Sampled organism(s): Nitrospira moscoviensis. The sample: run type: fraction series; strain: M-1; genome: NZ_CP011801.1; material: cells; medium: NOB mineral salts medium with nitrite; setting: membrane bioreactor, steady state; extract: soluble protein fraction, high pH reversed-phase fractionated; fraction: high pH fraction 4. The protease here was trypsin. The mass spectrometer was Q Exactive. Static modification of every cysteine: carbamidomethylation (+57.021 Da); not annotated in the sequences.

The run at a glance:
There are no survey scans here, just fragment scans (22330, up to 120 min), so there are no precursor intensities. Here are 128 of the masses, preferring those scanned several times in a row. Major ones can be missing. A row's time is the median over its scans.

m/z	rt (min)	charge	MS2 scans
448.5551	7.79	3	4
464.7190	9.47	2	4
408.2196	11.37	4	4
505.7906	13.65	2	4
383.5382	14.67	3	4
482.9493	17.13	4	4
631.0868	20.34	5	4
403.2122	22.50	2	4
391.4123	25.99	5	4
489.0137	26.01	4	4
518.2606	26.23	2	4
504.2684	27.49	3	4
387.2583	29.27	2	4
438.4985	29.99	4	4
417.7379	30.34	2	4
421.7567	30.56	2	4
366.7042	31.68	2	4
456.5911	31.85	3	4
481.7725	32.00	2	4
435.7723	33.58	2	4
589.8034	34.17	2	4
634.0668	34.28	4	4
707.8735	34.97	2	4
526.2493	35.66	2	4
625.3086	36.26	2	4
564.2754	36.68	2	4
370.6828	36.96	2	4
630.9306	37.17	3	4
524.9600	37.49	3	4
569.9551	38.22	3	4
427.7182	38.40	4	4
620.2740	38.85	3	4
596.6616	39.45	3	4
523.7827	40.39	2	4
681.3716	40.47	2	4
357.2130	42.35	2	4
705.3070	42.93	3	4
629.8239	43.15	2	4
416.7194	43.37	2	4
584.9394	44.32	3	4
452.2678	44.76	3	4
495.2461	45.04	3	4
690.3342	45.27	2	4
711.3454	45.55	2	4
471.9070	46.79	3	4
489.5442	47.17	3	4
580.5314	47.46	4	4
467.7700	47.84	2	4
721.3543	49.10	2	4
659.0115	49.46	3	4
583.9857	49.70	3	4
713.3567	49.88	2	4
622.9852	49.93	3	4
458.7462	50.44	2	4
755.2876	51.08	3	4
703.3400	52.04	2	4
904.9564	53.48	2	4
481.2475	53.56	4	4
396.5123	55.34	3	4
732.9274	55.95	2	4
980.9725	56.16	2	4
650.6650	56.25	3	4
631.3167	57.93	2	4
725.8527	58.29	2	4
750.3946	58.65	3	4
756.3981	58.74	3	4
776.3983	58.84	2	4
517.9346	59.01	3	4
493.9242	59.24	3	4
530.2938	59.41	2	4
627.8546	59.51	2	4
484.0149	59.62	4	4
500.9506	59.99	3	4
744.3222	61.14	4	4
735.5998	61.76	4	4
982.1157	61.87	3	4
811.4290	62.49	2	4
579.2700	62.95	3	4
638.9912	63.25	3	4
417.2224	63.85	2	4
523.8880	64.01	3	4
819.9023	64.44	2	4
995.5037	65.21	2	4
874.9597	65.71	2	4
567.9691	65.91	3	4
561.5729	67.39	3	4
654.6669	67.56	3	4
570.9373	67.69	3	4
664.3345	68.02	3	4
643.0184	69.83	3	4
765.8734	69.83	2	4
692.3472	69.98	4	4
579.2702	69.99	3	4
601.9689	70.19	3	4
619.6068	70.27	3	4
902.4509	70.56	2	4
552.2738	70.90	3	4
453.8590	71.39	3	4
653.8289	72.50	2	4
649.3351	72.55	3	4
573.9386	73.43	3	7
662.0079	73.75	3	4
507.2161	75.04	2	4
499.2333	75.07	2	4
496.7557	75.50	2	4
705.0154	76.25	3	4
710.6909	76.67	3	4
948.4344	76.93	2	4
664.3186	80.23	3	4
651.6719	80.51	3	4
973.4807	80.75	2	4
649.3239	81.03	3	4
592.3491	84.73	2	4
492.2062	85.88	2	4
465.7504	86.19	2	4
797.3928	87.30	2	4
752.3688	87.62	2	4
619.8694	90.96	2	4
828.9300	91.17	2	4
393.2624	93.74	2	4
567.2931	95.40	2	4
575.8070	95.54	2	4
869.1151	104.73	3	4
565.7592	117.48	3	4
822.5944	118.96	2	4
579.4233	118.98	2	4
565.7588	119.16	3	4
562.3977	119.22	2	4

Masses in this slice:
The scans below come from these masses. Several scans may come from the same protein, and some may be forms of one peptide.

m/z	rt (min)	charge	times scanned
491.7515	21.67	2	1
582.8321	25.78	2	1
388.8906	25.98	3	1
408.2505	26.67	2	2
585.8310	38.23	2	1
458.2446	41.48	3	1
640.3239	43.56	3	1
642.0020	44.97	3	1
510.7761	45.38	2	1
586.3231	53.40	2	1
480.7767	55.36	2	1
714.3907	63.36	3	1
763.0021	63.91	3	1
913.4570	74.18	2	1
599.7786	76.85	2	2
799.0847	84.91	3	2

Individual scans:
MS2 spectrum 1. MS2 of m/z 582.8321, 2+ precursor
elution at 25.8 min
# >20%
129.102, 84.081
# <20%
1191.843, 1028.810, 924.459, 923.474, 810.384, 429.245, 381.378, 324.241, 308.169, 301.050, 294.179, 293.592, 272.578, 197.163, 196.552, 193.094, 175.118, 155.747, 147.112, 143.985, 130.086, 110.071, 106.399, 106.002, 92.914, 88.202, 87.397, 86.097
Matched peaks: 147.112 is y1 +K | 294.179 is y2 +F | 810.384 is y7 | 923.474 is y8 +I | 129.102 is y1-H2O | 130.086 is y1-NH3 | 84.081 is imm. K-NH3 | 86.097 is imm. L/I
Peptide call: KLITNTAEFK
P(correct): 90%
Other contenders: none

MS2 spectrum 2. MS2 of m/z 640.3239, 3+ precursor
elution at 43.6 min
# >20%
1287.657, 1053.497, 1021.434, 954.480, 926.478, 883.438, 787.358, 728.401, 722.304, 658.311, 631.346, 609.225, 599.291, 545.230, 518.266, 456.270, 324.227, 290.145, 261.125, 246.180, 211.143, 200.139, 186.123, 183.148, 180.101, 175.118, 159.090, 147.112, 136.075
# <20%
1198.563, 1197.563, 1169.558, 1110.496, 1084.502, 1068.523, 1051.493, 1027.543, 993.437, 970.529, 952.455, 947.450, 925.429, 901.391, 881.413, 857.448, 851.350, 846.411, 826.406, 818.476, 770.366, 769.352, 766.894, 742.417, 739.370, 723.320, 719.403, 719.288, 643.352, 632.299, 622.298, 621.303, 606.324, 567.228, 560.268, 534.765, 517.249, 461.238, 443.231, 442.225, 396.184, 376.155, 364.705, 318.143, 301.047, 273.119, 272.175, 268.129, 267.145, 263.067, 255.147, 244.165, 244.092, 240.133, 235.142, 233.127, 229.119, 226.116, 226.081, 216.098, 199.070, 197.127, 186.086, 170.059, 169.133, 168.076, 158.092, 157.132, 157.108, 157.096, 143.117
Matched peaks: 175.118 is y1 +R | 461.238 is y4 +SQA | 518.266 is y5 +G | 631.346 is y6 +I | 728.401 is y7 +P | 364.705 is y7 2+ | 857.448 is y8 +E | 970.529 is y9 +I | 1027.543 is y10 +G | 1287.657 is y12 +PY | 261.125 is b2 +LM(+15.99) | 376.155 is b3 +D | 632.299 is b6 +AGK | 157.108 is y1-H2O | 158.092 is y1-NH3 | 443.231 is y4-H2O | 197.127 is b2-CH4SO | 233.127 is a2 | 244.092 is internal-DAG | 273.119 is internal-GSQ | 318.143 is internal-PYG | 560.268 is internal-PYGIE | 136.075 is imm. Y
Peptide call: LM(+15.99)DAGKPYGIEPIGSQAR
P(correct): 99%
Other contenders: none
Likely interfering peptide: WLRPSEGGANELGM(+15.99)DDR (3+, m/z 640.29): 290.145 is y2 | 456.270 is b3 | 609.225 is y5 | 722.304 is y6 | 851.350 is y7 | 883.438 is b8 | 954.480 is b9 | 1068.523 is b10 | 1197.563 is b11

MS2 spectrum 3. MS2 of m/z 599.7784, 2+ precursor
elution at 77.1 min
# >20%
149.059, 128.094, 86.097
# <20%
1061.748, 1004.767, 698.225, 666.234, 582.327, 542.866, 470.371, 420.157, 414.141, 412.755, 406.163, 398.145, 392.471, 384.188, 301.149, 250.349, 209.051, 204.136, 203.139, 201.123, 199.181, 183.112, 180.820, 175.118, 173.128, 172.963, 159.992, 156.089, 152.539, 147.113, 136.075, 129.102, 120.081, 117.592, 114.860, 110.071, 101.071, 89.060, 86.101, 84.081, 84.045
Matched peaks: no ion series assigned
Peptide call: no peptide assigned

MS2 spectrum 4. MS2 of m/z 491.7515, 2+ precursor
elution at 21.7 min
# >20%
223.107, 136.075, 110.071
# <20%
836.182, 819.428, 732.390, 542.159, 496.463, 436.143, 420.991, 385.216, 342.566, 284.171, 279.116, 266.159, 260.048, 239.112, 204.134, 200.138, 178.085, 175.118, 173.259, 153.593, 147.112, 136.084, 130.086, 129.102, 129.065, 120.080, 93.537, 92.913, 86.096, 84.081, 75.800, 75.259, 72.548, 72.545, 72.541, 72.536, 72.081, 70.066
Matched peaks: 147.112 is y1 +K | 284.171 is y2 +H | 385.216 is y3 +T | 732.390 is y6 +SFL | 819.428 is y7 +S | 129.102 is y1-H2O | 130.086 is y1-NH3 | 266.159 is y2-H2O | 223.107 is a2 | 239.112 is internal-TH | 84.081 is imm. K-NH3 | 86.096 is imm. L/I | 110.071 is imm. H | 120.080 is imm. F | 136.075 is imm. Y
Peptide call: YSSFLTHK
P(correct): 99%
Other contenders: none

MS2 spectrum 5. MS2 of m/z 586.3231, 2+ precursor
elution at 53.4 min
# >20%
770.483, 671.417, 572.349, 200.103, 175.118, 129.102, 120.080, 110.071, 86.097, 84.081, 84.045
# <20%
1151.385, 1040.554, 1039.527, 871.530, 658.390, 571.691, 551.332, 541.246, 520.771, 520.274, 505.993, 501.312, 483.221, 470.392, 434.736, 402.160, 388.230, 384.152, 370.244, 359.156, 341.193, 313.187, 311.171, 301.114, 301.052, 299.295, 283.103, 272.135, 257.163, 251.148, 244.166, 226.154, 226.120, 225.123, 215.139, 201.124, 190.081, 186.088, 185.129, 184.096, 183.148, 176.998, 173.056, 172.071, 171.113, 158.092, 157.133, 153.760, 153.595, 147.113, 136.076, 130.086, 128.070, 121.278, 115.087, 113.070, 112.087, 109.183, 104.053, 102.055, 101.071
Matched peaks: 175.118 is y1 +R | 388.230 is y3 +VN | 501.312 is y4 +L | 572.349 is y5 +A | 671.417 is y6 +V | 770.483 is y7 +V | 871.530 is y8 +T | 173.056 is b2 +N(+0.98)G | 301.114 is b3 +Q | 402.160 is b4 +T | 158.092 is y1-NH3 | 272.135 is y2-NH3 | 283.103 is b3-H2O | 384.152 is b4-H2O | 483.221 is b5-H2O | 84.045 is imm. Q-NH3 | 86.097 is imm. L/I | 101.071 is imm. Q | 112.087 is imm. R-NH3
Peptide call: N(+0.98)GQTVVALVNR
P(correct): 95%
Other contenders: none

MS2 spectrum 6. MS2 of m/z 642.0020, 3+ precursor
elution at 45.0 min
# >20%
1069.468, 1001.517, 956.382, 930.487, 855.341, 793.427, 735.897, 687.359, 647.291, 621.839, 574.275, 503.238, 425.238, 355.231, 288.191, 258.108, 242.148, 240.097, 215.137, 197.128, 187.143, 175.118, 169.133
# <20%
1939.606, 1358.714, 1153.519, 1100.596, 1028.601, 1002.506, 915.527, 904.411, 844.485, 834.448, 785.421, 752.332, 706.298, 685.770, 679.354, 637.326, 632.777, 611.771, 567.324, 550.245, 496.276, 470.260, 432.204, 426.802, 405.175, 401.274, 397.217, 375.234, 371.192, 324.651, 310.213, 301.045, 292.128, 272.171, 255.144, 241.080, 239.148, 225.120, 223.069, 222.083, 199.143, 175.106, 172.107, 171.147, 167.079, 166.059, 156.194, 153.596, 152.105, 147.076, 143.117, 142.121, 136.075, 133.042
Matched peaks: 175.118 is y1 +R | 793.427 is y7 | 397.217 is y7 2+ | 930.487 is y8 +H | 1001.517 is y9 +A | 1100.596 is y10 +V | 621.839 is y12 2+ +AA | 785.421 is y15 2+ +VLD | 258.108 is b2 +EQ | 567.324 is b5 +PVL | 679.354 is b13 2+ | 735.897 is b14 2+ +L | 240.097 is b2-H2O | 241.080 is b2-NH3 | 242.148 is internal-AAV | 310.213 is internal-PVL | 371.192 is internal-LDAA | 425.238 is internal-PVLD | 496.276 is internal-PVLDA
Peptide call: EQPVLDAAVAHPELAAHR
P(correct): 99%
Other contenders: none

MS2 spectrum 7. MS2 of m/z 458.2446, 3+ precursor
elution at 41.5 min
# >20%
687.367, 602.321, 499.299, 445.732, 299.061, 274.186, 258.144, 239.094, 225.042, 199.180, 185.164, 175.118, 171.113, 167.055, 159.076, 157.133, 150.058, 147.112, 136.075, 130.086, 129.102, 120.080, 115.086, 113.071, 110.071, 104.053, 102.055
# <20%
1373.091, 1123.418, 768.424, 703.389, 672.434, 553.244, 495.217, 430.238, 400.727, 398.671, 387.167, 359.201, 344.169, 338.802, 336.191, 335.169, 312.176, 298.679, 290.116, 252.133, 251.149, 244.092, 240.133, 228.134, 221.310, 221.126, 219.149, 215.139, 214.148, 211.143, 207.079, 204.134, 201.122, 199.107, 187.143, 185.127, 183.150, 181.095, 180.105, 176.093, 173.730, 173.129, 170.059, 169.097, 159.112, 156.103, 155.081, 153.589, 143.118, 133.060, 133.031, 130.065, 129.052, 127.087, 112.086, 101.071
Matched peaks: 175.118 is y1 +R | 359.201 is y3 +PS | 180.105 is y3 2+ | 430.238 is y4 +A | 602.321 is y6 +AT | 159.076 is b2 +AS | 768.424 is y8-H2O | 104.053 is imm. M | 112.086 is imm. R-NH3
Peptide call: ASLPAM(+15.99)AIATAPSR
P(correct): 90%
Other contenders: none

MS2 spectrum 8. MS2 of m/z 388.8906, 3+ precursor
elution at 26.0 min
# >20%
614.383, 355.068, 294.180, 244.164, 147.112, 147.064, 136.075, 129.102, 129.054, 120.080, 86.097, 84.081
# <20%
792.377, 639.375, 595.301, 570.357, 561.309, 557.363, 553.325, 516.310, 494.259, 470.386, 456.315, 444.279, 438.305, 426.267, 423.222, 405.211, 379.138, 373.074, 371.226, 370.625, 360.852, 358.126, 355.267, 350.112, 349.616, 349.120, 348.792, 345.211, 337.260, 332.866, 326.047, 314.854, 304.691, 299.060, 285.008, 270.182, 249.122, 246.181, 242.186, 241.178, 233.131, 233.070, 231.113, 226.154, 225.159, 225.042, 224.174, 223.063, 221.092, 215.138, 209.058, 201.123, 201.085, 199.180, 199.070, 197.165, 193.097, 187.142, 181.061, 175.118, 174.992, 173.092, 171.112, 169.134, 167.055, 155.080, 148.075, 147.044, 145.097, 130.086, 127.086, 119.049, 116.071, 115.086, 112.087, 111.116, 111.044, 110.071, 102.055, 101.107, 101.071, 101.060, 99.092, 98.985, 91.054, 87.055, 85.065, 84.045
Matched peaks: 147.112 is y1 +K | 294.180 is y2 +F | 423.222 is y3 +E | 494.259 is y4 +A | 595.301 is y5 +T | 242.186 is b2 +KL | 355.267 is b3 +I | 456.315 is b4 +T | 570.357 is b5 +N | 129.102 is y1-H2O | 130.086 is y1-NH3 | 405.211 is y3-H2O | 792.377 is y7-H2O | 224.174 is b2-H2O | 225.159 is b2-NH3 | 337.260 is b3-H2O | 169.134 is b3-H2O 2+ | 438.305 is b4-H2O | 553.325 is b5-NH3 | 101.107 is a1 | 84.045 is imm. E-H2O | 84.081 is imm. K-NH3 | 86.097 is imm. L/I | 87.055 is imm. N | 102.055 is imm. E | 120.080 is imm. F
Peptide call: KLITNTAEFK
P(correct): 99%
Other contenders: none

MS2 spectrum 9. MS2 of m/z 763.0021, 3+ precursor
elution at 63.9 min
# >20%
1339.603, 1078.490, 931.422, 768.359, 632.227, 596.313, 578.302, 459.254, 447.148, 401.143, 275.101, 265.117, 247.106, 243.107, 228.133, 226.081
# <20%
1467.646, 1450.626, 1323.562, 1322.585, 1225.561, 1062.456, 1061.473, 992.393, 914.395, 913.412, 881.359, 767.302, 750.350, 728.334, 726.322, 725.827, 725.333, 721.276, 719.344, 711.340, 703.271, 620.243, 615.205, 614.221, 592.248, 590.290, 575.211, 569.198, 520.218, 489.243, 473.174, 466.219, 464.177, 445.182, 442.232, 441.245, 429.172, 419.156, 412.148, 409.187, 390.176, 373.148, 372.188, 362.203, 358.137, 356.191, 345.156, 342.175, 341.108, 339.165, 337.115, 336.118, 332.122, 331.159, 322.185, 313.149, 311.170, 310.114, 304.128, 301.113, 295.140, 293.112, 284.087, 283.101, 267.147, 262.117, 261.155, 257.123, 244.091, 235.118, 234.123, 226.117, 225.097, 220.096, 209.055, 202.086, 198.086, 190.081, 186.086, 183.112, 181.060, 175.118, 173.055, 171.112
Matched peaks: 261.155 is y2 +NK | 362.203 is y3 +T | 459.254 is y4 +P | 596.313 is y5 +H | 711.340 is y6 +D | 768.359 is y7 +G | 931.422 is y8 +Y | 466.219 is y8 2+ | 1078.490 is y9 +F | 1225.561 is y10 +F | 1339.603 is y11 +N | 293.112 is b2 +EY | 721.276 is b7 | 441.245 is y4-H2O | 442.232 is y4-NH3 | 578.302 is y5-H2O | 750.350 is y7-H2O | 913.412 is y8-H2O | 914.395 is y8-NH3 | 1061.473 is y9-NH3 | 1322.585 is y11-NH3 | 1450.626 is y12-NH3 | 725.333 is y12-H2O 2+ | 725.827 is y12-NH3 2+ | 275.101 is b2-H2O | 332.122 is b3-H2O | 447.148 is b4-H2O | 575.211 is b5-H2O | 632.227 is b6-H2O | 703.271 is b7-H2O | 265.117 is a2 | 171.112 is internal-AV | 173.055 is internal-GD | 186.086 is internal-QG | 228.133 is internal-VQ | 234.123 is internal-NF-CO | 235.118 is internal-HP | 243.107 is internal-QN | 244.091 is internal-DQ | 257.123 is internal-QGA | 262.117 is internal-NF | 295.140 is internal-PTN-H2O | 301.113 is internal-GDQ | 310.114 is internal-GDH | 313.149 is internal-PTN | 336.118 is internal-YGD | 342.175 is internal-VQN | 356.191 is internal-QGAV | 358.137 is internal-GDQG | 390.176 is internal-QNF | 409.187 is internal-NFF | 464.177 is internal-YGDQ | 473.174 is internal-YGDH | 489.243 is internal-VQNF
Peptide call: EYGDQGAVQNFFYGDHPTNK
P(correct): 99%
Other contenders: none

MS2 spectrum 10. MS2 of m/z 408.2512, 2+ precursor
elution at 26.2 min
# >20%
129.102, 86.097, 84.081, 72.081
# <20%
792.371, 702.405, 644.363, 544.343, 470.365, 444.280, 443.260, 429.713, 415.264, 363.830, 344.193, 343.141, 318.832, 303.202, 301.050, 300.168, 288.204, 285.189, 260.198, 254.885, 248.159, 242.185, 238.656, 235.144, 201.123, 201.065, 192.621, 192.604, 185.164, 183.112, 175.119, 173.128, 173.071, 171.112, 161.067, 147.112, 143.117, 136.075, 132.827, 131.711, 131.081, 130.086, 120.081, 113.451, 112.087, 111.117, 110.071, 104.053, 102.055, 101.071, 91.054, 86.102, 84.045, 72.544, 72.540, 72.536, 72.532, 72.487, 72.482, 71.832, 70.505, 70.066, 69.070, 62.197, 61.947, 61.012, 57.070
Matched peaks: no ion series assigned
Peptide call: unknown

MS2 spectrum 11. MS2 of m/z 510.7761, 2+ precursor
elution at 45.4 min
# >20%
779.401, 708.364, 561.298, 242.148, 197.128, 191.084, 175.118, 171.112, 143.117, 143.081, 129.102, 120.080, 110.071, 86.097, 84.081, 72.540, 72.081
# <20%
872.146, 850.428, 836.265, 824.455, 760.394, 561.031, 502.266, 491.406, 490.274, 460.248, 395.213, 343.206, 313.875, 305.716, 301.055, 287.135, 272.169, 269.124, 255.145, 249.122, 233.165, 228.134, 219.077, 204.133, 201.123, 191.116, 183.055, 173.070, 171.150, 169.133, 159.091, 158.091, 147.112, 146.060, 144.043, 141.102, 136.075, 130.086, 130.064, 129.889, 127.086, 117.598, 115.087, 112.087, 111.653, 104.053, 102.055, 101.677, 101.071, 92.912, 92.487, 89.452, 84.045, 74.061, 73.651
Matched peaks: 175.118 is y1 +R | 708.364 is y6 | 779.401 is y7 +A | 850.428 is y8 +A | 171.112 is b2 +GL | 242.148 is b3 +A | 460.248 is b5 +AF | 561.298 is b6 +T | 158.091 is y1-NH3 | 287.135 is y2-NH3 | 143.117 is a2 | 502.266 is precursor-NH3 2+ | 115.087 is internal-AA-CO | 143.081 is internal-AA | 249.122 is internal-FT | 72.081 is imm. V | 74.061 is imm. T | 84.045 is imm. E-H2O | 86.097 is imm. L/I | 102.055 is imm. E | 112.087 is imm. R-NH3 | 120.080 is imm. F
Peptide call: GLAAFTGVER
P(correct): 99%
Other contenders: none

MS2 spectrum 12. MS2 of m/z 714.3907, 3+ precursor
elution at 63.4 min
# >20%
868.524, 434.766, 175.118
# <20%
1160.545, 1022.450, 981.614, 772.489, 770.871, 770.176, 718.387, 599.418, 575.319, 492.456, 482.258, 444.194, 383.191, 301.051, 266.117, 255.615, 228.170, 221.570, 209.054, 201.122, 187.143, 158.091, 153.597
Matched peaks: 175.118 is y1 +R | 599.418 is y5 | 868.524 is y8 +PGD | 434.766 is y8 2+ | 981.614 is y9 +L | 228.170 is b2 +VK | 1160.545 is b11 | 158.091 is y1-NH3 | 383.191 is internal-LPGD | 482.258 is internal-PGDLV
Peptide call: VKGESMKDDGILPGDLVIVR
P(correct): 90%
Other contenders: none

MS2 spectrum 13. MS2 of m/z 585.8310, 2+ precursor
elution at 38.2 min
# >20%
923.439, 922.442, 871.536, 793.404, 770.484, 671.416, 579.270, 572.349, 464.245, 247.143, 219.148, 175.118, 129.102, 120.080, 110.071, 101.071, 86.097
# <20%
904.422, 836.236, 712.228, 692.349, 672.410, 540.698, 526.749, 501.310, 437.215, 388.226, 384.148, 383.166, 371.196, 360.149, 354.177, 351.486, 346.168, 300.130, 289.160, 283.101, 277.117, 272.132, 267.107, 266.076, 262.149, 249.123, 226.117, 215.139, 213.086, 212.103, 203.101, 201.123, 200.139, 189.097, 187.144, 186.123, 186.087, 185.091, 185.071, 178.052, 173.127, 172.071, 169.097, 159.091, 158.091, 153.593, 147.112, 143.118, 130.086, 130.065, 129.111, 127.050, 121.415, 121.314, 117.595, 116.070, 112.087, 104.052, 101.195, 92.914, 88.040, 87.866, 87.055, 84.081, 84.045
Compared with scan 5, this peptide measures about 0.98 Da lighter. Shared peaks include that scan's y1, y3, y4, y5, y6, y7 and y8. Moved by the same mass: scan 5's b2 to 172.071, b3 to 300.130.
Matched peaks: 175.118 is y1 +R | 289.160 is y2 +N | 388.226 is y3 +V | 501.310 is y4 +L | 572.349 is y5 +A | 671.416 is y6 +V | 770.484 is y7 +V | 871.536 is y8 +T | 172.071 is b2 +NG | 300.130 is b3 +Q | 158.091 is y1-NH3 | 283.101 is b3-NH3 | 383.166 is b4-H2O | 384.148 is b4-NH3 | 87.055 is a1 | 272.132 is a3 | 84.045 is imm. Q-NH3 | 86.097 is imm. L/I | 101.071 is imm. Q | 112.087 is imm. R-NH3
Peptide call: NGQTVVALVNR
P(correct): 99%
Other contenders: none
Likely interfering peptide: VFETLDTTSR (2+, m/z 584.79): 247.143 is b2 | 262.149 is y2 | 464.245 is y4 | 579.270 is y5 | 692.349 is y6 | 793.404 is y7 | 922.442 is y8

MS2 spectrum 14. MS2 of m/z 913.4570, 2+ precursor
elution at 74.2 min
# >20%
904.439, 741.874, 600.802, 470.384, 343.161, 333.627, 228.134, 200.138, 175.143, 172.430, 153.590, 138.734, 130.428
Matched peaks: no ion series assigned
Peptide call: not identified

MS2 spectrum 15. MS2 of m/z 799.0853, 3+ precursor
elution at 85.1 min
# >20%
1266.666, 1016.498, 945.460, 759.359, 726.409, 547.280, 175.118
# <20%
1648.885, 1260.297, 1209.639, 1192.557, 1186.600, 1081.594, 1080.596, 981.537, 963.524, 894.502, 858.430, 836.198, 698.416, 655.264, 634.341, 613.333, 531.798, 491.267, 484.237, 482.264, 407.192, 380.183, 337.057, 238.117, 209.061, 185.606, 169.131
Matched peaks: 175.118 is y1 +R | 547.280 is y5 | 759.359 is y7 +PD | 380.183 is y7 2+ | 858.430 is y8 +V | 945.460 is y9 +S | 1016.498 is y10 +A | 1186.600 is y12 +GL | 613.333 is b5 | 726.409 is b6 +L | 894.502 is b8 +PA | 981.537 is b9 +S | 491.267 is b9 2+ | 1080.596 is b10 +V | 1209.639 is b11 +E | 1266.666 is b12 +G | 963.524 is b9-H2O | 482.264 is b9-H2O 2+ | 531.798 is b10-H2O 2+ | 698.416 is a6 | 484.237 is internal-PASVE | 1081.594 is b10 M+1
Peptide call: DRVELLPASVEGLASVPDGTVDR
P(correct): 99%
Other contenders: none

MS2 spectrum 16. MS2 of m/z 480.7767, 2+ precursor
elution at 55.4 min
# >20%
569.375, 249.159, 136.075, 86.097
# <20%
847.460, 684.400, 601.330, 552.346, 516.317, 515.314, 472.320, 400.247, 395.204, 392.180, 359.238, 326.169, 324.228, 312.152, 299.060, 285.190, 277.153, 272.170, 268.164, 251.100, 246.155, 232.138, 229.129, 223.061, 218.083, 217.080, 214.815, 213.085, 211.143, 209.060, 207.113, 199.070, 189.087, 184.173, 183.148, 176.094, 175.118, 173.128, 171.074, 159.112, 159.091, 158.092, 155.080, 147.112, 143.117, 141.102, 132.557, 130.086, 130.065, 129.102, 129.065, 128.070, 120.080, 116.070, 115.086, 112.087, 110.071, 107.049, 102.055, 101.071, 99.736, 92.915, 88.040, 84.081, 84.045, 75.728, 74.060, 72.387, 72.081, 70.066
Matched peaks: 175.118 is y1 +R | 246.155 is y2 +A | 359.238 is y3 +L | 472.320 is y4 +L | 569.375 is y5 +P | 285.190 is y5 2+ | 684.400 is y6 +D | 847.460 is y7 +Y | 277.153 is b2 +LY | 392.180 is b3 +D | 158.092 is y1-NH3 | 229.129 is y2-NH3 | 552.346 is y5-NH3 | 249.159 is a2 | 183.148 is internal-PL-CO | 211.143 is internal-PL | 213.085 is internal-DP | 324.228 is internal-PLL | 326.169 is internal-DPL | 70.066 is imm. P | 86.097 is imm. L/I | 88.040 is imm. D | 112.087 is imm. R-NH3 | 136.075 is imm. Y
Peptide call: LYDPLLAR
P(correct): 99%
Other contenders: none

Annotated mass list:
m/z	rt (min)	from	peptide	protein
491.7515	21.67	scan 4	YSSFLTHK	Putative Aminomethyltransferase, glycine cleavage system T protein (A0A0K2G8U3)
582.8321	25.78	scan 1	KLITNTAEFK	Peptidase M48 domain-containing protein (A0A0K2G986)
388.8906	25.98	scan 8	KLITNTAEFK	Peptidase M48 domain-containing protein (A0A0K2G986)
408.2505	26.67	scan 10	not assigned	-
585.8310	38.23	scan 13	NGQTVVALVNR	lexA
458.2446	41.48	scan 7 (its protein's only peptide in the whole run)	ASLPAM(+15.99)AIATAPSR	Putative Response regulator with HD domain (A0A0K2GAG8) (rests on one peptide)
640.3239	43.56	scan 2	LM(+15.99)DAGKPYGIEPIGSQAR	Putative Aminomethyltransferase, glycine cleavage system T protein (A0A0K2G8U3)
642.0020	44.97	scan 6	EQPVLDAAVAHPELAAHR	Uncharacterized protein (A0A0K2GIL4)
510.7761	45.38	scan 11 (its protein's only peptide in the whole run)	GLAAFTGVER	murC (rests on one peptide)
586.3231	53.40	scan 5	N(+0.98)GQTVVALVNR	lexA
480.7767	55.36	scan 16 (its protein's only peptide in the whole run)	LYDPLLAR	zwf2 (rests on one peptide)
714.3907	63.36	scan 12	VKGESMKDDGILPGDLVIVR	lexA
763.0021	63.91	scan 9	EYGDQGAVQNFFYGDHPTNK	Peptidase M48 domain-containing protein (A0A0K2G986)
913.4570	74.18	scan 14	not assigned	-
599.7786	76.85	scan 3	not assigned	-
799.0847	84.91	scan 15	DRVELLPASVEGLASVPDGTVDR	Uncharacterized protein (A0A0K2GIL4)

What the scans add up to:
- Scans 1, 8 and 9: 2 peptides of Peptidase M48 domain-containing protein (NITMOv2_1069, A0A0K2G986). These scans cover residues 246-265 and 287-296 of its 420 residues.
- Scans 2 and 4: 2 peptides of Putative Aminomethyltransferase, glycine cleavage system T protein (NITMOv2_0944, A0A0K2G8U3). These scans cover residues 97-104 and 224-241 of its 373 residues.
- Scans 5, 12 and 13: 2 peptides of LexA repressor (lexA, A0A0K2GBJ9). These scans cover residues 96-115 and 122-132 of its 180 residues.
- Scans 6 and 15: 2 peptides of Uncharacterized protein (NITMOv2_4428, A0A0K2GIL4). These scans cover residues 133-173 of its 486 residues.